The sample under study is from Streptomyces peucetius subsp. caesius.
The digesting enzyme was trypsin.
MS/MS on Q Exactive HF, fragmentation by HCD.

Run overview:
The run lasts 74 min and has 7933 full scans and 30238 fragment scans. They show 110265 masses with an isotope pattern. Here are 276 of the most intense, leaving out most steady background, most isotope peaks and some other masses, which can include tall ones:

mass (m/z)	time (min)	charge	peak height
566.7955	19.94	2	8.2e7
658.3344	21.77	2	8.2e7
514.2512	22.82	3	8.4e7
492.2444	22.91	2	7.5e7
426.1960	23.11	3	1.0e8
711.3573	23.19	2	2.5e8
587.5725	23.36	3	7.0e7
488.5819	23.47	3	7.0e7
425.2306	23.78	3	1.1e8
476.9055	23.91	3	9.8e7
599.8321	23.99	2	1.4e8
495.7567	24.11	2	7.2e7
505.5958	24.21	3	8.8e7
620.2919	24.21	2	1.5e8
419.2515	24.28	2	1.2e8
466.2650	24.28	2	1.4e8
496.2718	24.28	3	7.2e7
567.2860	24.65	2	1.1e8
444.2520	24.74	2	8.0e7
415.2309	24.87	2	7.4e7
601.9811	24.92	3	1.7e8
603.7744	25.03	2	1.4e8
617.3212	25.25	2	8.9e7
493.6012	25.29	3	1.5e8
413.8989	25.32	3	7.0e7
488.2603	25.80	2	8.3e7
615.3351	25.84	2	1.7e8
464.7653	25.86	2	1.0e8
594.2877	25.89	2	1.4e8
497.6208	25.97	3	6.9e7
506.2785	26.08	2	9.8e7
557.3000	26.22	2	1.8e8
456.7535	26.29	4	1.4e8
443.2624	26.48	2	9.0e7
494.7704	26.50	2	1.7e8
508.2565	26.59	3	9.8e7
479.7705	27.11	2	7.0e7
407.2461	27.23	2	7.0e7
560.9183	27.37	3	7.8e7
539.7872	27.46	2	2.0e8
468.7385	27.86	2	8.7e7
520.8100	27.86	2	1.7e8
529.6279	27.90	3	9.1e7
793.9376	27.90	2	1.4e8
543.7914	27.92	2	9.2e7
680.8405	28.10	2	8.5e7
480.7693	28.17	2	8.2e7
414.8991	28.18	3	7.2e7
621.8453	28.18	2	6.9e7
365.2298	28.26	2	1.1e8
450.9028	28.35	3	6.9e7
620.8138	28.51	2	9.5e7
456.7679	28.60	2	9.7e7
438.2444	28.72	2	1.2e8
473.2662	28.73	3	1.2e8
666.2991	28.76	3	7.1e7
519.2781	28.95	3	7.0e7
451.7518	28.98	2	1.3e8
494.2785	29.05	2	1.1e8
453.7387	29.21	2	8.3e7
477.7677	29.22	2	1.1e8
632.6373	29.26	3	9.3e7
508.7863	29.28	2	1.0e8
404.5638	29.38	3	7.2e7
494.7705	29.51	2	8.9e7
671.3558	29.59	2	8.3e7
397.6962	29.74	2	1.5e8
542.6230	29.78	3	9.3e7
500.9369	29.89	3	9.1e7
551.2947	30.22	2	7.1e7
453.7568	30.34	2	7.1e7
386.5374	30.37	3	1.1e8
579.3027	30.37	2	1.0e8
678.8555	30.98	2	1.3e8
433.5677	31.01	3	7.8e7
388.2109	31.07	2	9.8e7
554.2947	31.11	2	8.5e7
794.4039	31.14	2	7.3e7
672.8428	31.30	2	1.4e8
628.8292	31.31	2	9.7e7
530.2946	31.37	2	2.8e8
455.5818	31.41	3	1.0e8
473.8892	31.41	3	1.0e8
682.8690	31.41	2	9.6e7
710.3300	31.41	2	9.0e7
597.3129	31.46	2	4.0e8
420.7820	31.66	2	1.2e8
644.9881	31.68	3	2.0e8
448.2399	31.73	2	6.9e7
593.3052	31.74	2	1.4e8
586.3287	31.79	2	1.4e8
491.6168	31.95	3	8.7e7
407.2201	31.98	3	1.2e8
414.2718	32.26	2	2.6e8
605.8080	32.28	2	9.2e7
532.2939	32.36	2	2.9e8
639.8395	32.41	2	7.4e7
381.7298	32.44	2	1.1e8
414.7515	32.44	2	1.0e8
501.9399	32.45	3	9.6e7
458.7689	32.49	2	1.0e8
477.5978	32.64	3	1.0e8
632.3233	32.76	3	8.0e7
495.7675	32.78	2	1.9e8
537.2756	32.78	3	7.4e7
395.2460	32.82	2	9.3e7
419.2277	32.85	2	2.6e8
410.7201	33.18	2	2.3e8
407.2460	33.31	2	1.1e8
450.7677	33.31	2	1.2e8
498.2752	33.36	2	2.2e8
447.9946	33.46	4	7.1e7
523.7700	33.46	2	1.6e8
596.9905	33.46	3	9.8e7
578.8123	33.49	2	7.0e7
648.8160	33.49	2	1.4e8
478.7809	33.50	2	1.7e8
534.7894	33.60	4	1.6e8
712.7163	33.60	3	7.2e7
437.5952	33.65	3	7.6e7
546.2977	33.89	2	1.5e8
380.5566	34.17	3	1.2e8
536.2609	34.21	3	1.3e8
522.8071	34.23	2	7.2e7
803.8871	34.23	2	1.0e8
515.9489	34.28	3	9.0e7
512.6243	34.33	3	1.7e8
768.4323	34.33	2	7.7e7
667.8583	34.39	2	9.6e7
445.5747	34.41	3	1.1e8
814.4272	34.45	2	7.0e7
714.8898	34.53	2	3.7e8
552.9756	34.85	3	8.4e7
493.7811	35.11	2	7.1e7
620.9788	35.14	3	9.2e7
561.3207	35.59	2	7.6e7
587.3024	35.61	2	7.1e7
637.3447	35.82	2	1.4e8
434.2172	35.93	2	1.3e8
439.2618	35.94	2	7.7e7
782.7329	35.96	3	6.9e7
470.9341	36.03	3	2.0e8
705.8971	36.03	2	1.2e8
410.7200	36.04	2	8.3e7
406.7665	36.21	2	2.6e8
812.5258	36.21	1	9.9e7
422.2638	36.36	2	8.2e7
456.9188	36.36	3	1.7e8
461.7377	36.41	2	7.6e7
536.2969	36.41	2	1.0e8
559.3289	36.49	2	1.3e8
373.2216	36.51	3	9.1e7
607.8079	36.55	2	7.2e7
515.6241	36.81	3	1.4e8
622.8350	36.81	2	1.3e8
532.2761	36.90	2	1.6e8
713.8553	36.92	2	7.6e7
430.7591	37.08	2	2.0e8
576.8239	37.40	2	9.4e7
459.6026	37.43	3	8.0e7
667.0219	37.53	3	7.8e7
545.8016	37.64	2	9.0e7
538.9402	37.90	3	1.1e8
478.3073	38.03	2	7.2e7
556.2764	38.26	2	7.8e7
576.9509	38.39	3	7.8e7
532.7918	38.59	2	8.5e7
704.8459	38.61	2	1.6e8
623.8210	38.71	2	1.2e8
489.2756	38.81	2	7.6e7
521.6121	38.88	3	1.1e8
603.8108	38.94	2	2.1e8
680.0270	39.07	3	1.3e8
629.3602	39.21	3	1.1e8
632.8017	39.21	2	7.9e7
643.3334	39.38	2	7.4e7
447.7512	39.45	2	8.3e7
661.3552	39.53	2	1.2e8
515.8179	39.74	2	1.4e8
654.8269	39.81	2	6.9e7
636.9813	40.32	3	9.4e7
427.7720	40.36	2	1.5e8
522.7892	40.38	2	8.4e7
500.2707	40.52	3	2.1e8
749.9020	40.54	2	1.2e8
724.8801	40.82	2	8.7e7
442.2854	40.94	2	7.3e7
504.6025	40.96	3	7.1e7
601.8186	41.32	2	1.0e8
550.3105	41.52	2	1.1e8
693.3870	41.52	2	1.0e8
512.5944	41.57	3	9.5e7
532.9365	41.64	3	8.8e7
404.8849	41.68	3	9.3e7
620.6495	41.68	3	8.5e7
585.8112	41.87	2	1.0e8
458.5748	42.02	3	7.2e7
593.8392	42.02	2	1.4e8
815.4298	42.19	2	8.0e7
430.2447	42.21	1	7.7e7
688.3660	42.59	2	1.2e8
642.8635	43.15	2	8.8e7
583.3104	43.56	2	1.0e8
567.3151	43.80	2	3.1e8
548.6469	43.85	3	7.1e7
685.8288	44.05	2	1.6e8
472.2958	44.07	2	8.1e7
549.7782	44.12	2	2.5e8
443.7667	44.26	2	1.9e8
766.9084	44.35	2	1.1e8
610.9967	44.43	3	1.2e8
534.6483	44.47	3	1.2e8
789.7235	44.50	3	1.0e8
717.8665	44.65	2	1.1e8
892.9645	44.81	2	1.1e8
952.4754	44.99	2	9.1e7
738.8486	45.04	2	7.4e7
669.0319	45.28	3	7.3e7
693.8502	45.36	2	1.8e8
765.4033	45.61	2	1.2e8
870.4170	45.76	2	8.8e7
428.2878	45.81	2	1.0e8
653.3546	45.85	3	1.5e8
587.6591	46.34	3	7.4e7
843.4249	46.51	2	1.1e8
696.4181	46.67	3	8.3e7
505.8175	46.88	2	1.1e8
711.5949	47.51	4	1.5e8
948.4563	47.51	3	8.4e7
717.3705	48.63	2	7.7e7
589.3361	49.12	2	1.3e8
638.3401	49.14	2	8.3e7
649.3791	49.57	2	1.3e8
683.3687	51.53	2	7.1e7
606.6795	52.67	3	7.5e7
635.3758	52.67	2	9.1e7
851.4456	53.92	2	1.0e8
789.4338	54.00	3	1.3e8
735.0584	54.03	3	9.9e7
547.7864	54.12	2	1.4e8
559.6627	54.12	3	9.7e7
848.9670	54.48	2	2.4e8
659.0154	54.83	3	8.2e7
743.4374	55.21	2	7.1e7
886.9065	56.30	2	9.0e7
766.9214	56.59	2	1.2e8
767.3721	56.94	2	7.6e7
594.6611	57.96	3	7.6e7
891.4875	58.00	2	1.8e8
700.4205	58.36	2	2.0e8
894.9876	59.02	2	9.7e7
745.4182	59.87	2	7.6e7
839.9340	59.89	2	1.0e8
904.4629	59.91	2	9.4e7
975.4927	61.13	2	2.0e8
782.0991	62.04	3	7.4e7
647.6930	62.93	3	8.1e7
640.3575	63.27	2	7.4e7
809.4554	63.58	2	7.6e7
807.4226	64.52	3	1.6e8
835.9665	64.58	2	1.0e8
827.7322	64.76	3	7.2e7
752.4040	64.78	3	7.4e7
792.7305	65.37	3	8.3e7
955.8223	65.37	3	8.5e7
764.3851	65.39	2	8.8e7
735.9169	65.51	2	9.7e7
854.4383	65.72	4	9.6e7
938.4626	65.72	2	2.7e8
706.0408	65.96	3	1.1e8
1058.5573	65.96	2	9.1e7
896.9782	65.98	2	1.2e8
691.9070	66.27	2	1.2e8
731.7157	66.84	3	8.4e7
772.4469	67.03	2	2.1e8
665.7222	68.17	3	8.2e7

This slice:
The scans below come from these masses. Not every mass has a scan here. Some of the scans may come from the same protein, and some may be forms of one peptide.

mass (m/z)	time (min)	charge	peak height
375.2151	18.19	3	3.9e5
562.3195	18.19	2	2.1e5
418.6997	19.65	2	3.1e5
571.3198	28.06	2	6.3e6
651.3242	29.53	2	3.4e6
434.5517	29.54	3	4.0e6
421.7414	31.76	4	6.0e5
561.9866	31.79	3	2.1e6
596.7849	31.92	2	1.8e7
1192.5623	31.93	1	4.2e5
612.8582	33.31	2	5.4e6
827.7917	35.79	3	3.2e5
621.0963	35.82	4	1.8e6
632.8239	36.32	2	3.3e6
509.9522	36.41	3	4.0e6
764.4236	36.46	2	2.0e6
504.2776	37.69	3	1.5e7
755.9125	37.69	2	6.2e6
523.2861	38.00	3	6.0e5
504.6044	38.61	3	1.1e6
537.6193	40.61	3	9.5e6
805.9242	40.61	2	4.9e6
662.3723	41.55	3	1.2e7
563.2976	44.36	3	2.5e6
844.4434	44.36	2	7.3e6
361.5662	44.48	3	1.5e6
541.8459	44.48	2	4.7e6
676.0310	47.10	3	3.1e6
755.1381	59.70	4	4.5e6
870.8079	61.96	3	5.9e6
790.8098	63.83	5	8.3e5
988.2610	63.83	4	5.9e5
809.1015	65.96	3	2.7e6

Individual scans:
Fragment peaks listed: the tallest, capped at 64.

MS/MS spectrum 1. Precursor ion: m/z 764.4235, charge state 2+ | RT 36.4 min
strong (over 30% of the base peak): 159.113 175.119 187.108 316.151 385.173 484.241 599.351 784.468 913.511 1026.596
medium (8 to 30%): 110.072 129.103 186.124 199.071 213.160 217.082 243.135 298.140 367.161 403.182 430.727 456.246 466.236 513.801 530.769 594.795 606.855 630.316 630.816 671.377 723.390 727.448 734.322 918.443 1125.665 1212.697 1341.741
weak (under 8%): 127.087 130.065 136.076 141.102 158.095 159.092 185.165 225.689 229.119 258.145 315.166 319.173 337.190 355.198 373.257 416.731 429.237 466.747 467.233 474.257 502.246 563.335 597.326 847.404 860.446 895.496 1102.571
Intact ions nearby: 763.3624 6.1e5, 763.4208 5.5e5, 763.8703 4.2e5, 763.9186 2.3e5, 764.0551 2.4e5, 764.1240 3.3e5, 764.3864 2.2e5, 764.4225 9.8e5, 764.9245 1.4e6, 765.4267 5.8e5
Match: SVESVIEGKPEVVR
How sure: high
Next best: -
Marked peaks: y1-NH3 = 158.095, a2 = 159.113, y1 = 175.119, int(VI-CO) = 185.165, int(GK) = 186.124, b2 = 187.108, int(ES-H2O) = 199.071, int(VI) = 213.160, int(ES) = 217.082, int(VE) = 229.119, int(IE) = 243.135, b3-H2O = 298.140, int(EGK) = 315.166, b3 = 316.151, int(KPE-H2O) = 337.190, int(KPE) = 355.198, y3 = 373.257, b4-H2O = 385.173, b4 = 403.182, int(ESVI) = 429.237, b9-H2O^2+ = 456.246, a5 = 474.257, b5-H2O = 484.241, b5 = 502.246, y9^2+ = 513.801, y10^2+ = 563.335, b6-H2O = 597.326, y5 = 599.351, y11^2+ = 606.855, y12^2+ = 671.377, y6 = 727.448, y7 = 784.468, y8-H2O = 895.496, y8 = 913.511, y9 = 1026.596, y10 = 1125.665, y11 = 1212.697, y12 = 1341.741

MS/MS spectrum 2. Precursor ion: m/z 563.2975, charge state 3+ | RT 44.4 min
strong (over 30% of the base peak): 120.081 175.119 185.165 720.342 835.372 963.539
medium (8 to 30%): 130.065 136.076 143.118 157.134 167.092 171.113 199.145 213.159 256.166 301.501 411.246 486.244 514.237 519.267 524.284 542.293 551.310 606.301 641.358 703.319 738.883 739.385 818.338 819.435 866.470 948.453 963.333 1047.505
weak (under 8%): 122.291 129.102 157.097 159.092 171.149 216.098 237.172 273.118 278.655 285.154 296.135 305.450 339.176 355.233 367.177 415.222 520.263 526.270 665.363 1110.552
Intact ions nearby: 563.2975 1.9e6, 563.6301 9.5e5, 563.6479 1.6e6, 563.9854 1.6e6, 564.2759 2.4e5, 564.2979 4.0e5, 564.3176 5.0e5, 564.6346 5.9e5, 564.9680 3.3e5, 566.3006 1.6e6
Match: VASQGVVVIDNSSAWR
How sure: high
Next best: -
Marked peaks: a2 = 143.118, imm. W = 159.092, b2 = 171.113, y1 = 175.119, int(GVV) = 256.166, int(SQG) = 273.118, int(QGV) = 285.154, int(GVVV) = 355.233, y4 = 519.267, b6-H2O = 524.284, b6 = 542.293, y5 = 606.301, b7 = 641.358, y6-NH3 = 703.319, y6 = 720.342, y7-NH3 = 818.338, y7 = 835.372, y8 = 948.453

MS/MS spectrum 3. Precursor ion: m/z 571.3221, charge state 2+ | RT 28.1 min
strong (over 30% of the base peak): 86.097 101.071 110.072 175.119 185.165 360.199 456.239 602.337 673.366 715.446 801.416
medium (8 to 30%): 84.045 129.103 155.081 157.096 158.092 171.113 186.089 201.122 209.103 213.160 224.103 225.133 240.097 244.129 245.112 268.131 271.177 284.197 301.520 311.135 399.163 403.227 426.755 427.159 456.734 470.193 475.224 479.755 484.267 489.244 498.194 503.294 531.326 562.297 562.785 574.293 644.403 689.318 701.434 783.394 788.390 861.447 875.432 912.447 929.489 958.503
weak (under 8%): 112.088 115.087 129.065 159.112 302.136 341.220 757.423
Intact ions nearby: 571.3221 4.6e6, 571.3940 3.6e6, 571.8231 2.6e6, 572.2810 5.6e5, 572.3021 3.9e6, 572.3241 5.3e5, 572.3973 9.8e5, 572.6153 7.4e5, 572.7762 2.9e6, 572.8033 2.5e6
Match: VIQQALENAR
How sure: high
Next best: -
Marked peaks: imm. E-H2O = 84.045, imm. L/I = 86.097, imm. Q = 101.071, imm. R-NH3 = 112.088, y1-NH3 = 158.092, y1 = 175.119, a2 = 185.165, int(NA) = 186.089, b2 = 213.160, b3 = 341.220, y3 = 360.199, y8-H2O^2+ = 456.239, y8-NH3^2+ = 456.734, y4 = 489.244, y6 = 673.366, y7 = 801.416, y8-NH3 = 912.447, y8 = 929.489

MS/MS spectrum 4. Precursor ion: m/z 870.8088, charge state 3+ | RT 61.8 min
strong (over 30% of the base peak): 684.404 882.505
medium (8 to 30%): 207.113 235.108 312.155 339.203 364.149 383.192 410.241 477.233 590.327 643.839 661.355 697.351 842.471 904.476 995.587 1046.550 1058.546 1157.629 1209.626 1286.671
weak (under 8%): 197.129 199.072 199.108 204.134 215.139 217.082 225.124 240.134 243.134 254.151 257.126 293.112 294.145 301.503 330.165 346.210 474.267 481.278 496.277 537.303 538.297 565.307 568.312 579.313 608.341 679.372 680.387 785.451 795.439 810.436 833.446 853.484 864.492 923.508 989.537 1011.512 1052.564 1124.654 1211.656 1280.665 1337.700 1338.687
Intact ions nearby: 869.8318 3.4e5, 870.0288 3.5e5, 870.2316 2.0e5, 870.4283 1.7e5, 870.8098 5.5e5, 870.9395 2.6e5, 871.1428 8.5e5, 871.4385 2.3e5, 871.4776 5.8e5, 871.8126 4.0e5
Match: AYELLKDAPGVELSEIPTPLQAAGK
How sure: high
Next best: -
Marked peaks: int(SE-H2O) = 199.072, int(PT) = 199.108, y2 = 204.134, a2 = 207.113, int(EL-CO) = 215.139, int(SE) = 217.082, int(EL-H2O) = 225.124, b2 = 235.108, int(EL) = 243.134, int(PGV) = 254.151, int(YE) = 293.112, int(ELS-H2O) = 312.155, int(ELS) = 330.165, int(PLQ) = 339.203, y4 = 346.210, b3 = 364.149, int(PGVE) = 383.192, int(PLQA) = 410.241, y5 = 474.267, b4 = 477.233, int(PLQAA) = 481.278, int(PGVEL) = 496.277, int(PTPLQ) = 537.303, int(PLQAAG) = 538.297, b11^2+ = 579.313, b5 = 590.327, int(PTPLQA) = 608.341, b12^2+ = 643.839, y7 = 684.404, y8 = 785.451, b7 = 833.446, y9-H2O = 864.492, y9 = 882.505, b8 = 904.476, y10 = 995.587, b10 = 1058.546, b11 = 1157.629, y12 = 1211.656, b12 = 1286.671
Probably co-isolated: AGQFGAYGFPSLDAALR/2 at m/z 870.94, with b3 = 257.126, y8 = 842.471, y9 = 989.537, y11 = 1209.626, y12 = 1280.665

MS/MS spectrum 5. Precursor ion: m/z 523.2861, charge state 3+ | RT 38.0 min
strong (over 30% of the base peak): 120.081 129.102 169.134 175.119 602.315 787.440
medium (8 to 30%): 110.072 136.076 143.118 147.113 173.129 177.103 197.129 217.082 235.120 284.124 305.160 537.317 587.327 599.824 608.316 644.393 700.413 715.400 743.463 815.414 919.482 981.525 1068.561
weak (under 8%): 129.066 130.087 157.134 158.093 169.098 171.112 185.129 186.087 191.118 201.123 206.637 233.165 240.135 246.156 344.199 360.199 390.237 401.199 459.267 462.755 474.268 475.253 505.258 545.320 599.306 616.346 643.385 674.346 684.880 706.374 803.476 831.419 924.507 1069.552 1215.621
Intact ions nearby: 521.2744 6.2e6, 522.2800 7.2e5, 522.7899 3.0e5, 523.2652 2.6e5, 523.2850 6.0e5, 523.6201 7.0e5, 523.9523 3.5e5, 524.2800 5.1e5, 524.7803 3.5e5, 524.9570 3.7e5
Match: [Carbamidomethyl]-VPVFSGHSLQVNAR
How sure: medium
Next best: -
Marked peaks: imm. H = 110.072, imm. F = 120.081, a1 = 129.102, y1-NH3 = 158.093, int(PV-CO) = 169.134, int(SL-CO) = 173.129, y1 = 175.119, int(NA) = 186.087, int(PV) = 197.129, int(SL) = 201.123, y2 = 246.156, int(PVF) = 344.199, y3 = 360.199, y4 = 459.267, y8^2+ = 462.755, b5 = 587.327, y11-H2O^2+ = 599.306, y11^2+ = 608.316, y6 = 700.413, y13^2+ = 706.374, y7 = 787.440, y8 = 924.507, b9 = 981.525, y10 = 1068.561, y11 = 1215.621

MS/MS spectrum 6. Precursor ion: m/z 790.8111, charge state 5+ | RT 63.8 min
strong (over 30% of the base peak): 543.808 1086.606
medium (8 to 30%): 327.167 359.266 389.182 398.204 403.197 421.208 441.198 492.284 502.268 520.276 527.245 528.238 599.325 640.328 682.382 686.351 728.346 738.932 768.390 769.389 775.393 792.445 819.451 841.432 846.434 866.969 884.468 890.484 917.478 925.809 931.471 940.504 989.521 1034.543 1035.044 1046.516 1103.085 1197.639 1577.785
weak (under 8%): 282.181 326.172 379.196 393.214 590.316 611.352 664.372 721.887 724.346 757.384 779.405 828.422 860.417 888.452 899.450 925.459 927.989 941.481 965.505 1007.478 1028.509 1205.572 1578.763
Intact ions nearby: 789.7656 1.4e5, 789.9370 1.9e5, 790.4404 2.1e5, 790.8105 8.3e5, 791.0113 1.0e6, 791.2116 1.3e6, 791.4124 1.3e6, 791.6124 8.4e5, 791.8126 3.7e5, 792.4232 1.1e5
Match: VSIGYPSAAAELQMLDVHGGVSPLDDLQPVAHAHDIVK
How sure: high
Next best: -
Marked peaks: b3-H2O = 282.181, int(PLD) = 326.172, int(PSAA) = 327.167, y3 = 359.266, int(PSAAA) = 398.204, int(SIGY) = 421.208, int(PLDD) = 441.198, a5 = 492.284, b5-H2O = 502.268, b5 = 520.276, int(PSAAAE) = 527.245, y10^2+ = 543.808, b6-H2O = 599.325, y5 = 611.352, y12^2+ = 664.372, y6 = 682.382, b7-H2O = 686.351, y13^2+ = 721.887, b8-H2O = 757.384, b8 = 775.393, y14^2+ = 779.405, y7 = 819.451, b9-H2O = 828.422, b9 = 846.434, y16^2+ = 884.468, y25^3+ = 888.452, y8 = 890.484, b10-H2O = 899.450, b10 = 917.478, y17^2+ = 927.989, b11-H2O = 1028.509, y20^2+ = 1034.543, y20^2+ isotope = 1035.044, b11 = 1046.516, y10 = 1086.606, y21^2+ = 1103.085, y11-NH3 = 1197.639

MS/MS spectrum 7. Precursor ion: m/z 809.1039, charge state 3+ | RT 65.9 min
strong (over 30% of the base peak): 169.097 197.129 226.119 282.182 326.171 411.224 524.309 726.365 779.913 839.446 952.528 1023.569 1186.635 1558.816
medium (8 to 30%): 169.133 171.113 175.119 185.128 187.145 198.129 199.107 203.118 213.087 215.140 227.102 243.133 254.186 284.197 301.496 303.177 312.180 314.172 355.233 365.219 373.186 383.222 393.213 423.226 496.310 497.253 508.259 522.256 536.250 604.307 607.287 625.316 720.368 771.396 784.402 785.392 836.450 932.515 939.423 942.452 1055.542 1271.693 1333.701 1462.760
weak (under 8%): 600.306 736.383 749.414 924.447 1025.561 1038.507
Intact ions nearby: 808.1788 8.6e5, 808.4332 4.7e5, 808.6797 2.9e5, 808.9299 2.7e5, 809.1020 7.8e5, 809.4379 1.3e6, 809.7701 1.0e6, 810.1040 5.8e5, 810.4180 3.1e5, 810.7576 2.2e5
Match: LTEPAIEIPQFYALLTQNAHR
How sure: high
Next best: -
Marked peaks: int(PA) = 169.097, y1 = 175.119, int(AI) = 185.128, a2 = 187.145, b2-H2O = 197.129, b2-H2O isotope = 198.129, int(EP-CO) = 199.107, b2 = 215.140, int(PQ) = 226.119, int(EP) = 227.102, int(IE) = 243.133, int(PAI) = 282.182, y2 = 312.180, int(AIE) = 314.172, b3-H2O = 326.171, int(PQF) = 373.186, y3 = 383.222, y7-H2O^2+ = 411.224, b4-H2O = 423.226, y4 = 497.253, int(PAIEI) = 524.309, int(PQFY) = 536.250, int(PQFYA) = 607.287, y5 = 625.316, int(PQFYAL) = 720.368, y6 = 726.365, b7-H2O = 736.383, y13-NH3^2+ = 771.396, y13^2+ = 779.913, y14^2+ = 836.450, y7 = 839.446, y8 = 952.528, y9 = 1023.569, y10 = 1186.635, y11 = 1333.701, y13 = 1558.816

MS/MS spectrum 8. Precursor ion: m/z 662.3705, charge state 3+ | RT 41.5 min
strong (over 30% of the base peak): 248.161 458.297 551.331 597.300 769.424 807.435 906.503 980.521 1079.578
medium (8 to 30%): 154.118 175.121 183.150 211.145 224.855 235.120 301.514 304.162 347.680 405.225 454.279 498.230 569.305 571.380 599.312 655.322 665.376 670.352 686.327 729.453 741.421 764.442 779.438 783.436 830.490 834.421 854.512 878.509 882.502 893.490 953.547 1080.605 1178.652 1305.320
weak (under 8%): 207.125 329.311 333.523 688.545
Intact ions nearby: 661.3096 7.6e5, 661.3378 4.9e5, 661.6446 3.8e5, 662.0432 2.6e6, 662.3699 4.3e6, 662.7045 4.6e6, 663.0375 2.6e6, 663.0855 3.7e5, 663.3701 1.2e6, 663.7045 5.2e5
Match: RDPEVPLVVSEVNPHAVK
How sure: fairly high
Next best: -
Marked peaks: b6^2+ = 347.680, int(PHAV) = 405.225, y4 = 454.279, b4 = 498.230, y5 = 551.331, a5 = 569.305, b5 = 597.300, y6 = 665.376, y7 = 764.442, a7 = 779.438, b7 = 807.435, a8 = 878.509, y8 = 893.490, b8 = 906.503, y9 = 980.521, y10 = 1079.578, y11 = 1178.652

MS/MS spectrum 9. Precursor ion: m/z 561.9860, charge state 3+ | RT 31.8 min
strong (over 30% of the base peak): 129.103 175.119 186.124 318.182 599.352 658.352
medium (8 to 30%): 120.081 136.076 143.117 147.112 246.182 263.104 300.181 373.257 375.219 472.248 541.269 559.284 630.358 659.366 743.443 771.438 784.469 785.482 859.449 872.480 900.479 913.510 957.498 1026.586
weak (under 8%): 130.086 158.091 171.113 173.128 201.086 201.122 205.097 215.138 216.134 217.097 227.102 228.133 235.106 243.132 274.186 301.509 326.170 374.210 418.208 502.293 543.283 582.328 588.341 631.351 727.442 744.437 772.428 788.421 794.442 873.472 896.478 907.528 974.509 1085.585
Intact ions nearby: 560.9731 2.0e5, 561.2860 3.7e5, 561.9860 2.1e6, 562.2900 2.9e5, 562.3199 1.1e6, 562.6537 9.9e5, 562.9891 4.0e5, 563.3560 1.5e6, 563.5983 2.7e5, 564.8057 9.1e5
Against scan 1, this peptide measures about 156.10 Da heavier. Shared peaks include that scan's y1, y3, y5, y6, y7, y8 and y9. Shifted by that mass: that scan's b3 to 472.248 (b4 here), b4 to 559.284 (b5 here), b5 to 658.352 (b6 here).
Match: RSVESVIEGKPEVVR
How sure: high
Next best: -
Marked peaks: y1-NH3 = 158.091, y1 = 175.119, int(GK) = 186.124, int(IE-CO) = 215.138, int(PE) = 227.102, int(IE) = 243.132, y2 = 274.186, y5^2+ = 300.181, int(PEV) = 326.170, y3 = 373.257, b4 = 472.248, y4 = 502.293, b5-H2O = 541.269, b5 = 559.284, y5-NH3 = 582.328, y5 = 599.352, a6 = 630.358, b6 = 658.352, y6 = 727.442, a7 = 743.443, b7 = 771.438, y7 = 784.469, a8 = 872.480, y8-NH3 = 896.478, b8 = 900.479, y8 = 913.510, b9 = 957.498, y9 = 1026.586, b10 = 1085.585

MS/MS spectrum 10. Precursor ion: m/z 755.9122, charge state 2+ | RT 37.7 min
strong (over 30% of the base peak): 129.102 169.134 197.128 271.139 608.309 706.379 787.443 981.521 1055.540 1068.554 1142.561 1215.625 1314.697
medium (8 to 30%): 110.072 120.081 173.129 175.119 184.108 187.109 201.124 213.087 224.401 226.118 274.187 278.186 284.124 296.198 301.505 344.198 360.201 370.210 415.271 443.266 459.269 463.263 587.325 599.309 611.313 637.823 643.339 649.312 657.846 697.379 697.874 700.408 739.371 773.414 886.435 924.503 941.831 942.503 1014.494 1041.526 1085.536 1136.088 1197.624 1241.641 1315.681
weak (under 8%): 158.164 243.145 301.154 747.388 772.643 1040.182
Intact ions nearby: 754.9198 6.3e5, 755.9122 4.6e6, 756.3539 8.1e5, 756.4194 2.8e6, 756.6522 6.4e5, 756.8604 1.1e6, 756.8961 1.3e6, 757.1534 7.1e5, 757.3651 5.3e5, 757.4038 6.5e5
Match: VPVFSGHSLQVNAR
How sure: high
Next best: -
Marked peaks: imm. H = 110.072, imm. F = 120.081, a2 = 169.134, int(SL-CO) = 173.129, y1 = 175.119, b2 = 197.128, int(SL) = 201.124, b3-H2O = 278.186, b3 = 296.198, int(PVF) = 344.198, y3 = 360.201, a4 = 415.271, b4 = 443.266, y4 = 459.269, b6 = 587.325, y11-H2O^2+ = 599.309, y11^2+ = 608.309, y12^2+ = 657.846, y13-H2O^2+ = 697.379, y13-NH3^2+ = 697.874, y6 = 700.408, y13^2+ = 706.379, precursor-NH3^2+ = 747.388, y7 = 787.443, b9 = 924.503, y9 = 981.521, y10 = 1068.554, y11-H2O = 1197.624, y11 = 1215.625, y12 = 1314.697

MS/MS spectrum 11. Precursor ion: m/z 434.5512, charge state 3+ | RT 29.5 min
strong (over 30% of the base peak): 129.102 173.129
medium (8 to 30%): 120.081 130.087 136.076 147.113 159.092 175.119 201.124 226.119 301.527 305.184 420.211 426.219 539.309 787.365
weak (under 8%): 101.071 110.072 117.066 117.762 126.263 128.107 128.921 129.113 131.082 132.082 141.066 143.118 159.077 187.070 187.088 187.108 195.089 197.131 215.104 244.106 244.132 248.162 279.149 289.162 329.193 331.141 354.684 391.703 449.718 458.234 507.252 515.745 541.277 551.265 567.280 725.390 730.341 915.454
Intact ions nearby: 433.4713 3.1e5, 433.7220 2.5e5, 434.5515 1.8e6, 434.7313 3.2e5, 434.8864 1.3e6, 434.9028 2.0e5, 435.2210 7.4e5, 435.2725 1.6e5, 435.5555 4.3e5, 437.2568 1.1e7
Match: SLADKGYFDGTK
How sure: high
Next best: -
Marked peaks: imm. F = 120.081, y1-H2O = 129.102, y1-NH3 = 130.087, int(GT-CO) = 131.082, imm. Y = 136.076, int(GT-H2O) = 141.066, y1 = 147.113, int(GT) = 159.077, a2 = 173.129, int(AD) = 187.070, b2 = 201.124, int(DK) = 244.132, y2 = 248.162, y3 = 305.184, y4 = 420.211, y8-NH3^2+ = 449.718, y8^2+ = 458.234, y9^2+ = 515.745, y10^2+ = 551.265, y5 = 567.280, y6 = 730.341, y7 = 787.365, y8 = 915.454

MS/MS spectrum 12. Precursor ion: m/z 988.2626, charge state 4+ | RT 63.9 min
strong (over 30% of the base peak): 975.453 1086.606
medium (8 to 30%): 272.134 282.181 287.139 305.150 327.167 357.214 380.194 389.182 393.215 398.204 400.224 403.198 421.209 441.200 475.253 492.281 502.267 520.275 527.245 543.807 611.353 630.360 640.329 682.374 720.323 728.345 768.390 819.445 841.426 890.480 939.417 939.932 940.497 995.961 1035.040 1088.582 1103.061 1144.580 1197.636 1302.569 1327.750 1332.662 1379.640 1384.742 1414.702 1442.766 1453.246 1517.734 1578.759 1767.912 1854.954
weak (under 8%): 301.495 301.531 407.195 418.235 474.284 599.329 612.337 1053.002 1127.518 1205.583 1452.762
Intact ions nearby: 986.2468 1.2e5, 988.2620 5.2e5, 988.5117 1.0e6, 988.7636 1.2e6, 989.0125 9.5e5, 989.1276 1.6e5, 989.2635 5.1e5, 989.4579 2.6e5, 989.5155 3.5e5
Same neutral mass as scan 6, at another charge and at about the same time. Shared peaks include that scan's b5, y5, y7, y8, y10, y10^2+ and y21^2+.
Match: VSIGYPSAAAELQMLDVHGGVSPLDDLQPVAHAHDIVK
How sure: fairly high
Next best: -
Marked peaks: b3-H2O = 282.181, int(PSAA) = 327.167, b4 = 357.214, int(PSAAA) = 398.204, int(SIGY) = 421.209, int(PLDD) = 441.200, y4 = 474.284, a5 = 492.281, b5-H2O = 502.267, b5 = 520.275, int(PSAAAE) = 527.245, y10^2+ = 543.807, b6-H2O = 599.329, y5 = 611.353, y7 = 819.445, y8 = 890.480, y10 = 1086.606, y21^2+ = 1103.061, y11-NH3 = 1197.636, y12 = 1327.750, y13 = 1442.766, y27^2+ = 1452.762, y16 = 1767.912, y17 = 1854.954

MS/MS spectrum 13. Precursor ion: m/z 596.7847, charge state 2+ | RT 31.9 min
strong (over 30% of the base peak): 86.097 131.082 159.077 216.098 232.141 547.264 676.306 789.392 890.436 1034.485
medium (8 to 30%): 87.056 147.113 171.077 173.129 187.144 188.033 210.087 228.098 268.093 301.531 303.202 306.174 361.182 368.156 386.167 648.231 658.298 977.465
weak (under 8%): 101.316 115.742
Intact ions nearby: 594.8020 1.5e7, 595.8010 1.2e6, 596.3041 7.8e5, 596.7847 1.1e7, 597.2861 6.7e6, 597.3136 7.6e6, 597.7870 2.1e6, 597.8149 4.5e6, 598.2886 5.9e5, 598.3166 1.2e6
Match: SAGSTIEWEGR
How sure: high
Next best: -
Marked peaks: imm. L/I = 86.097, a2 = 131.082, b2 = 159.077, b3 = 216.098, y2 = 232.141, y3 = 361.182, b5-H2O = 386.167, y4 = 547.264, y5-H2O = 658.298, y5 = 676.306, y6 = 789.392, y7 = 890.436, y8 = 977.465, y9 = 1034.485

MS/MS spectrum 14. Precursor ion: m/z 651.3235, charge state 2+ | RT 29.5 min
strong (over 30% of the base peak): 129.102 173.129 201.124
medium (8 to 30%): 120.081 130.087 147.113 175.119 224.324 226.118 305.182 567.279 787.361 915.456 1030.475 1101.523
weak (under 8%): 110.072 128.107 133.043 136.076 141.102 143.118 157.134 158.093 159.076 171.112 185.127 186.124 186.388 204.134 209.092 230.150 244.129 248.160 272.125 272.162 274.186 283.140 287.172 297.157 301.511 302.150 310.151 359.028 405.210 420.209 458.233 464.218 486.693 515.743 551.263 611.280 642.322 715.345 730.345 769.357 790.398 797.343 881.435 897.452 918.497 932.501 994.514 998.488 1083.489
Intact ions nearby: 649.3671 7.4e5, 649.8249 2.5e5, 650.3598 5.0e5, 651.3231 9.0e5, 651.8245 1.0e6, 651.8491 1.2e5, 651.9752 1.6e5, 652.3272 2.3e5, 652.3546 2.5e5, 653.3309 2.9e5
The same neutral mass as scan 11, at another charge and at about the same time. Recurring here: scan 11's y4, y5, y6, y7, y8, y8^2+, y9^2+ and y10^2+.
Match: SLADKGYFDGTK
How sure: high
Next best: -
Marked peaks: imm. F = 120.081, y1-H2O = 129.102, y1-NH3 = 130.087, imm. Y = 136.076, y1 = 147.113, int(LA-CO) = 157.134, int(GT) = 159.076, a2 = 173.129, int(LA) = 185.127, int(KG) = 186.124, b2 = 201.124, y2-H2O = 230.150, int(DK) = 244.129, y2 = 248.160, b3 = 272.162, y3-H2O = 287.172, y3 = 305.182, y4 = 420.209, y8^2+ = 458.233, y9^2+ = 515.743, y10^2+ = 551.263, y5 = 567.279, precursor-H2O^2+ = 642.322, y6 = 730.345, y7-H2O = 769.357, y7 = 787.361, y8-H2O = 897.452, y8 = 915.456, y9 = 1030.475, y10 = 1101.523

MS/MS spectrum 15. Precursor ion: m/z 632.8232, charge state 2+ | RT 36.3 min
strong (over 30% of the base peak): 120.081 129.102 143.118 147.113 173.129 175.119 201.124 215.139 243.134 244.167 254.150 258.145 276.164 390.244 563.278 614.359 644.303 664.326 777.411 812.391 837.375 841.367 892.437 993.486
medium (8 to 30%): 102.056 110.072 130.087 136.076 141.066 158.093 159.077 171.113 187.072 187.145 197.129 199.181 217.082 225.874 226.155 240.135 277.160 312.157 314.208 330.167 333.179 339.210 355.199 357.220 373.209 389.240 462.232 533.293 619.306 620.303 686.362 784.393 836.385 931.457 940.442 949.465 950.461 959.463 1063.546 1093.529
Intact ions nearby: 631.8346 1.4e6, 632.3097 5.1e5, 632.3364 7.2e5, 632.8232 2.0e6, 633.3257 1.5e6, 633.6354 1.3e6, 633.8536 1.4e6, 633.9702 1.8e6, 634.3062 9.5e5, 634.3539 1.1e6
Match: ASLTDLTTTADR
How sure: high
Next best: -
Marked peaks: b2-H2O = 141.066, y1-NH3 = 158.093, b2 = 159.077, y1 = 175.119, a3 = 244.167, b3-H2O = 254.150, int(LTD-H2O) = 312.157, int(LTD) = 330.167, b4-H2O = 355.199, b4 = 373.209, y4 = 462.232, y5 = 563.278, y6 = 664.326, y7 = 777.411, y8 = 892.437, y9 = 993.486

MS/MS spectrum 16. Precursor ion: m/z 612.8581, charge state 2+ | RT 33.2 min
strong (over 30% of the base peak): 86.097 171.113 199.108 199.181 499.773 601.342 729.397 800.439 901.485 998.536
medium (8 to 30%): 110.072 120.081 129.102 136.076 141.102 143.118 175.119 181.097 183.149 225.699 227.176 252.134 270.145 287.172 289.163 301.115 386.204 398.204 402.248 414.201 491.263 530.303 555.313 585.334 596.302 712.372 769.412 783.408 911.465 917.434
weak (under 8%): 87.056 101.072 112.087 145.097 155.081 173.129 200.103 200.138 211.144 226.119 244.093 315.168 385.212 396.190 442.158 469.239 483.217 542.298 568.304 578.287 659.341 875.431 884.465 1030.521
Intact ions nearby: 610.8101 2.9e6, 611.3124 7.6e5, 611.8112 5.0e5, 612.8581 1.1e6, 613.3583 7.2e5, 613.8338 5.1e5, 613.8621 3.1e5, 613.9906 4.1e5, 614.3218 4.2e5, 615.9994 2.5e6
Match: LLPTAQAQLNR
How sure: high
Next best: -
Marked peaks: imm. L/I = 86.097, imm. N = 87.056, imm. Q = 101.072, imm. R-NH3 = 112.087, int(PT-CO) = 171.113, y1 = 175.119, int(PT-H2O) = 181.097, int(LP-CO) = 183.149, int(PT) = 199.108, a2 = 199.181, int(AQ) = 200.103, int(LP) = 211.144, b2 = 227.176, int(PTA-H2O) = 252.134, int(PTA) = 270.145, y2 = 289.163, int(PTAQ) = 398.204, y3 = 402.248, int(PTAQA) = 469.239, y9-NH3^2+ = 491.263, y9^2+ = 499.773, y4 = 530.303, y5 = 601.342, y6-NH3 = 712.372, y6 = 729.397, y7-NH3 = 783.408, y7 = 800.439, y8-NH3 = 884.465, y8 = 901.485, y9 = 998.536

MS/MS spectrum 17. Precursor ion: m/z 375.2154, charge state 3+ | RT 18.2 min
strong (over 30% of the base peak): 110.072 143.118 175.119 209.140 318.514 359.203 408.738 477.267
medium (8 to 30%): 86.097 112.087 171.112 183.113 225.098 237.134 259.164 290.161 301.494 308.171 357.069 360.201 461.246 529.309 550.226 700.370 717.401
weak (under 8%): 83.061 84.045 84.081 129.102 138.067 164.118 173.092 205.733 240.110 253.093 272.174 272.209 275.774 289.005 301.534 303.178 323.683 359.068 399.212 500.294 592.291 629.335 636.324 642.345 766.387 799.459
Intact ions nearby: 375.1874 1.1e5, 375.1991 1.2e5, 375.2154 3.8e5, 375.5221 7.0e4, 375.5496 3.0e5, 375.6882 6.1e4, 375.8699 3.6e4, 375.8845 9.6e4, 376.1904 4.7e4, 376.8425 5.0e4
Match: AVHVAESVRR
How sure: high
Next best: -
Marked peaks: imm. E-H2O = 84.045, imm. H = 110.072, imm. R-NH3 = 112.087, a2 = 143.118, b2 = 171.112, y1 = 175.119, int(VH-CO) = 209.140, int(VH) = 237.134, y4^2+ = 259.164, b3-H2O = 290.161, b3 = 308.171, y8^3+ = 318.514, y5^2+ = 323.683, y6^2+ = 359.203, y7^2+ = 408.738, y8^2+ = 477.267, y4-NH3 = 500.294, y5-NH3 = 629.335, y6-NH3 = 700.370, y6 = 717.401

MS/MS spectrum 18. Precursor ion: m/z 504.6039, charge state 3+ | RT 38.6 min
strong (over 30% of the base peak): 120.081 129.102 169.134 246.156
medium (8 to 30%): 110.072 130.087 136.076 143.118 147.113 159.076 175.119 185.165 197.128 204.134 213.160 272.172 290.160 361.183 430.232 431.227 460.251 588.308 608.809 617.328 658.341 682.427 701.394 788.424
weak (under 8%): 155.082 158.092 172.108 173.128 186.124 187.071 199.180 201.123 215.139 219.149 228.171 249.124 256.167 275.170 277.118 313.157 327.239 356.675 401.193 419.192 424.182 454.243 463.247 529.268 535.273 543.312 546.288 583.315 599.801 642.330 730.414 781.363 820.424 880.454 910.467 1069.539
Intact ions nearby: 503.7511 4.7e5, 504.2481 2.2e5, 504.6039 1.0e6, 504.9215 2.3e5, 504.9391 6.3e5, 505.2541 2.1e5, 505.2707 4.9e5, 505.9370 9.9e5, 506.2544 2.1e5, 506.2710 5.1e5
Against scan 10, the neutral mass is about 0.98 Da heavier. Recurring here: that scan's b2 and y1. Shifted by that mass: scan 10's y3 to 361.183, y4 to 460.251, y6 to 701.394, y7 to 788.424, y10 to 1069.539.
Match: VPVFSGHSLQVN[Deamidated]AR
How sure: high
Next best: -
Marked peaks: imm. H = 110.072, imm. F = 120.081, y1-NH3 = 158.092, int(N[Deamidated]A-CO) = 159.076, a2 = 169.134, int(SL-CO) = 173.128, y1 = 175.119, int(N[Deamidated]A) = 187.071, b2 = 197.128, int(SL) = 201.123, y2 = 246.156, y3 = 361.183, int(PVFS) = 431.227, y8-H2O^2+ = 454.243, y4 = 460.251, y8^2+ = 463.247, y10^2+ = 535.273, y5 = 588.308, y11-H2O^2+ = 599.801, y11^2+ = 608.809, y12^2+ = 658.341, y6 = 701.394, y7 = 788.424, y10 = 1069.539

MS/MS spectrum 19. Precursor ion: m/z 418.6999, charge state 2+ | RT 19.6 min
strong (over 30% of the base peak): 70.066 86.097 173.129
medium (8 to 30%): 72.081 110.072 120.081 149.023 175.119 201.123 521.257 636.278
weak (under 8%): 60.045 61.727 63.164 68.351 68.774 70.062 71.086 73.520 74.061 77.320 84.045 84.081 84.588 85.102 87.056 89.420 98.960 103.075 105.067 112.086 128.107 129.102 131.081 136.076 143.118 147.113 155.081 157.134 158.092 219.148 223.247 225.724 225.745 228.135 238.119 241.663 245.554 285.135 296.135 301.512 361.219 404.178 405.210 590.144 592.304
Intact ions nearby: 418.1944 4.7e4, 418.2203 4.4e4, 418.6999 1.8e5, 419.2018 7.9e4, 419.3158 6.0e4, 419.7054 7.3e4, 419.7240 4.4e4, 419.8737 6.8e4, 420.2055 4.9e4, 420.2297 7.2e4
Match: SIDC[Carbamidomethyl]SVR
How sure: fairly high
Next best: -
Marked peaks: a1 = 60.045, imm. V = 72.081, imm. L/I = 86.097, imm. R-NH3 = 112.086, y1-NH3 = 158.092, a2 = 173.129, y1 = 175.119, b2 = 201.123, y3 = 361.219, y4 = 521.257, y5 = 636.278

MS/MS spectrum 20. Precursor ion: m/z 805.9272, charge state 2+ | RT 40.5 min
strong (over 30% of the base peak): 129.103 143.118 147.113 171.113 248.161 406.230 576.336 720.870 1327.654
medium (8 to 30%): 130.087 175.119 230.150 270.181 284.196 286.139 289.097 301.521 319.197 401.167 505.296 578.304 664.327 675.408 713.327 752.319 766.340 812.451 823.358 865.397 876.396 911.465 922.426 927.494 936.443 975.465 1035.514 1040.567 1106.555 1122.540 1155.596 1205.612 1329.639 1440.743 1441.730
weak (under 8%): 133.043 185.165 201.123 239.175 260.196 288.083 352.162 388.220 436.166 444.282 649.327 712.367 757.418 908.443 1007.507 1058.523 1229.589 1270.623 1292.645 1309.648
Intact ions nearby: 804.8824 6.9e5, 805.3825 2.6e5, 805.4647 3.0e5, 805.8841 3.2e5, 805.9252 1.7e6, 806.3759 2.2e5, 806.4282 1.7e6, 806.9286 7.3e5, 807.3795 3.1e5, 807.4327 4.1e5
Match: AVLGDDLDHVAVSATK
How sure: high
Next best: -
Marked peaks: y1-H2O = 129.103, y1-NH3 = 130.087, a2 = 143.118, y1 = 147.113, b2 = 171.113, y2-H2O = 230.150, y2 = 248.161, int(VLG) = 270.181, b3 = 284.196, int(LGD) = 286.139, int(GDD) = 288.083, y3 = 319.197, int(DHV) = 352.162, y4-H2O = 388.220, int(LGDD) = 401.167, y4 = 406.230, y5 = 505.296, y6 = 576.336, y11^2+ = 578.304, y13^2+ = 664.327, y7 = 675.408, y14-NH3^2+ = 712.367, y14^2+ = 720.870, y8 = 812.451, a9 = 908.443, y9 = 927.494, b9 = 936.443, b10 = 1035.514, y10 = 1040.567, b11 = 1106.555, y11 = 1155.596, b12 = 1205.612, y12 = 1270.623, b13 = 1292.645, y13-H2O = 1309.648, y13 = 1327.654, y14 = 1440.743

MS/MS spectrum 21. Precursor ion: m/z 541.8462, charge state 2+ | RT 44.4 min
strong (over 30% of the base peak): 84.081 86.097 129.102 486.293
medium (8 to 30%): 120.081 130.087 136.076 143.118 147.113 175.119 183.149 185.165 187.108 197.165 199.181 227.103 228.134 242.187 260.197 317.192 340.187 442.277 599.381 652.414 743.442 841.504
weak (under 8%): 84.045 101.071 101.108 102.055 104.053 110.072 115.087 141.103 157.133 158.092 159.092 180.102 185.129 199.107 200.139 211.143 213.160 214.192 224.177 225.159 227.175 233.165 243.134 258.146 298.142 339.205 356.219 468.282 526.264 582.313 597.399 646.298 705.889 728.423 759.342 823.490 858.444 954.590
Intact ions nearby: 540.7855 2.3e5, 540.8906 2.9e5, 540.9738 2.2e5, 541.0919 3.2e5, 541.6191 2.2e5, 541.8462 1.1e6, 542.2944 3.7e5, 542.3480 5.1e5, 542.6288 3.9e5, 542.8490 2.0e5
Match: KILEIPELK
How sure: high
Next best: -
Marked peaks: imm. E-H2O = 84.045, imm. K-NH3 = 84.081, imm. L/I = 86.097, a1 = 101.108, imm. E = 102.055, y1-H2O = 129.102, y1-NH3 = 130.087, y1 = 147.113, a2 = 214.192, b2-H2O = 224.177, b2-NH3 = 225.159, b2 = 242.187, y2 = 260.197, int(EIP) = 340.187, int(ILE) = 356.219, y4-H2O = 468.282, y4 = 486.293, b5 = 597.399, y5 = 599.381, y6 = 728.423, b7 = 823.490, y7 = 841.504, y8 = 954.590

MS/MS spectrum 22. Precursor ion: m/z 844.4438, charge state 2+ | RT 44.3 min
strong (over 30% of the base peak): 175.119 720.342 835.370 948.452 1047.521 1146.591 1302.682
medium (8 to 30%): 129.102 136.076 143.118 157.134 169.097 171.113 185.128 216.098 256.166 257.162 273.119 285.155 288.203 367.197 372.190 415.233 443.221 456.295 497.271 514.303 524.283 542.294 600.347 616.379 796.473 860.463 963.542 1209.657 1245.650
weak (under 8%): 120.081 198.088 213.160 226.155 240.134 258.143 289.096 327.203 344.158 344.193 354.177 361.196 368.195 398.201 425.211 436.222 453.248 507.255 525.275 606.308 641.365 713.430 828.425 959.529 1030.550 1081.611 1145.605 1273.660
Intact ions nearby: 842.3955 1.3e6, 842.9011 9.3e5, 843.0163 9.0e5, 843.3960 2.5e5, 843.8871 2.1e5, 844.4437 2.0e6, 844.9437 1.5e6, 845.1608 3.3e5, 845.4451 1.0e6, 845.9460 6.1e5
The same neutral mass as scan 2, in a different charge state and at about the same time. Shared peaks include that scan's b2, b6, b7, y1, y6, y7 and y8.
Match: VASQGVVVIDNSSAWR
How sure: high
Next best: -
Marked peaks: a2 = 143.118, b2 = 171.113, y1 = 175.119, int(SQ-H2O) = 198.088, int(VI) = 213.160, int(SQ) = 216.098, b3-H2O = 240.134, int(GVV) = 256.166, b3 = 258.143, int(SQG) = 273.119, int(QGV) = 285.155, int(ASQG) = 344.158, y2 = 361.196, b4-H2O = 368.195, int(SQGV) = 372.190, a5 = 415.233, b5-H2O = 425.211, b5 = 443.221, b6-H2O = 524.283, b6 = 542.294, b7 = 641.365, y6 = 720.342, y7 = 835.370, y8 = 948.452, y9 = 1047.521, y10 = 1146.591, y11 = 1245.650, y12 = 1302.682

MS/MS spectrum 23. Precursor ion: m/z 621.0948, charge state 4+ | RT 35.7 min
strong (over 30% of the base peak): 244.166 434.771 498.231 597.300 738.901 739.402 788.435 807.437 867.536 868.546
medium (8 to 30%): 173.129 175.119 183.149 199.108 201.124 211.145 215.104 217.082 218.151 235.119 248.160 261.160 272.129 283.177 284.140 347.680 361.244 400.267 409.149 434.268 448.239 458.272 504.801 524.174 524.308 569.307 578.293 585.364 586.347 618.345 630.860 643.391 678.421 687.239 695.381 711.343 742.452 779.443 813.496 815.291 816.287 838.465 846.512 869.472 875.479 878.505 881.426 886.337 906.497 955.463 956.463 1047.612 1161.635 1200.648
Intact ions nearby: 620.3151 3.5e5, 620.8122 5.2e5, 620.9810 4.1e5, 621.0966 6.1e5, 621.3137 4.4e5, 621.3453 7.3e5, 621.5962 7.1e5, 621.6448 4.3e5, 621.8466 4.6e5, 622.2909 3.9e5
Against scan 8, the neutral mass is about 496.26 Da heavier. The peaks in common include scan 8's b4, b5, b6^2+, b7 and b8. Shifted by that mass: scan 8's y5 to 1047.612 (y9 here).
Match: RDPEVPLVVSEVNPHAVKDRPK
How sure: high
Next best: -
Marked peaks: y2 = 244.166, y6^3+ = 248.160, b6^2+ = 347.680, y3 = 400.267, b4 = 498.231, y9^2+ = 524.308, a5 = 569.307, b5 = 597.300, y11^2+ = 630.860, y5 = 643.391, y12^2+ = 695.381, y13^2+ = 738.901, y13^2+ isotope = 739.402, y6 = 742.452, a7 = 779.443, y14^2+ = 788.435, b7 = 807.437, y7 = 813.496, a8 = 878.505, b8 = 906.497, y9 = 1047.612

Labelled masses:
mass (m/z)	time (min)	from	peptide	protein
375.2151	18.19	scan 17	AVHVAESVRR	MoxR family ATPase (A0ABY6I7C0)
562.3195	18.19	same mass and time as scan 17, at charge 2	AVHVAESVRR	MoxR family ATPase (A0ABY6I7C0)
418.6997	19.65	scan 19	SIDC[Carbamidomethyl]SVR	MoxR family ATPase (A0ABY6I7C0)
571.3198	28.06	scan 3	VIQQALENAR	-
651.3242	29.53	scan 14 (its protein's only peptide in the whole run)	SLADKGYFDGTK	Peptidylprolyl isomerase (A0ABY6I294) (rests on one peptide)
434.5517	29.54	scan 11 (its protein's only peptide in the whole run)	SLADKGYFDGTK	Peptidylprolyl isomerase (A0ABY6I294) (rests on one peptide)
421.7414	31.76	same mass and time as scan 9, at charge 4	RSVESVIEGKPEVVR	MoxR family ATPase (A0ABY6I7C0)
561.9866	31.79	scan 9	RSVESVIEGKPEVVR	MoxR family ATPase (A0ABY6I7C0)
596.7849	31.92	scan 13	SAGSTIEWEGR	asd
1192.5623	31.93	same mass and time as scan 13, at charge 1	SAGSTIEWEGR	asd
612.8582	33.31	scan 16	LLPTAQAQLNR	MoxR family ATPase (A0ABY6I7C0)
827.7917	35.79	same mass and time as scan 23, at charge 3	RDPEVPLVVSEVNPHAVKDRPK	asd
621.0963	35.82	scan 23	RDPEVPLVVSEVNPHAVKDRPK	asd
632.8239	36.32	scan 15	ASLTDLTTTADR	MoxR family ATPase (A0ABY6I7C0)
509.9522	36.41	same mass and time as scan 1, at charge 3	SVESVIEGKPEVVR	MoxR family ATPase (A0ABY6I7C0)
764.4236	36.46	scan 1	SVESVIEGKPEVVR	MoxR family ATPase (A0ABY6I7C0)
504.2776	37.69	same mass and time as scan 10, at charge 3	VPVFSGHSLQVNAR	asd
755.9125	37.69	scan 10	VPVFSGHSLQVNAR	asd
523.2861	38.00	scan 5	[Carbamidomethyl]-VPVFSGHSLQVNAR (uncertain)	asd, if the peptide is right
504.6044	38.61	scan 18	VPVFSGHSLQVN[Deamidated]AR	asd
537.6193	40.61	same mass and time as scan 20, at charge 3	AVLGDDLDHVAVSATK	-
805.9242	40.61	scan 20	AVLGDDLDHVAVSATK	-
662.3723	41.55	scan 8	RDPEVPLVVSEVNPHAVK	asd
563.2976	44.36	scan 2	VASQGVVVIDNSSAWR	asd
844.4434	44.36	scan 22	VASQGVVVIDNSSAWR	asd
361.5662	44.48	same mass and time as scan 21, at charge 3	KILEIPELK	asd
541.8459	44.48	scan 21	KILEIPELK	asd
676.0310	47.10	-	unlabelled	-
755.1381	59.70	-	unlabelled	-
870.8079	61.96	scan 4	AYELLKDAPGVELSEIPTPLQAAGK	asd
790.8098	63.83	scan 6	VSIGYPSAAAELQMLDVHGGVSPLDDLQPVAHAHDIVK	MoxR family ATPase (A0ABY6I7C0)
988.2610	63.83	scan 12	VSIGYPSAAAELQMLDVHGGVSPLDDLQPVAHAHDIVK	MoxR family ATPase (A0ABY6I7C0)
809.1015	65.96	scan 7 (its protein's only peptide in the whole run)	LTEPAIEIPQFYALLTQNAHR	Enhanced serine sensitivity protein SseB C-terminal domain-containing protein (A0ABY6IC15) (rests on one peptide)

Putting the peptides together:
- Scans 1, 6, 9, 12, 15, 16, 17 and 19: 7 peptides of MoxR family ATPase (OGH68_09145, A0ABY6I7C0). These scans cover residues 8-19, 22-36, 68-74, 179-216, 223-232 and 292-302 of its 348 residues.
- Scans 2, 4, 8, 10, 13, 18, 21, 22 and 23: 7 peptides of Aspartate-semialdehyde dehydrogenase (asd, A0ABY6IJY3). These scans cover residues 38-48, 82-119, 231-239, 247-260 and 270-294 of its 342 residues. Scan 5 may belong here too.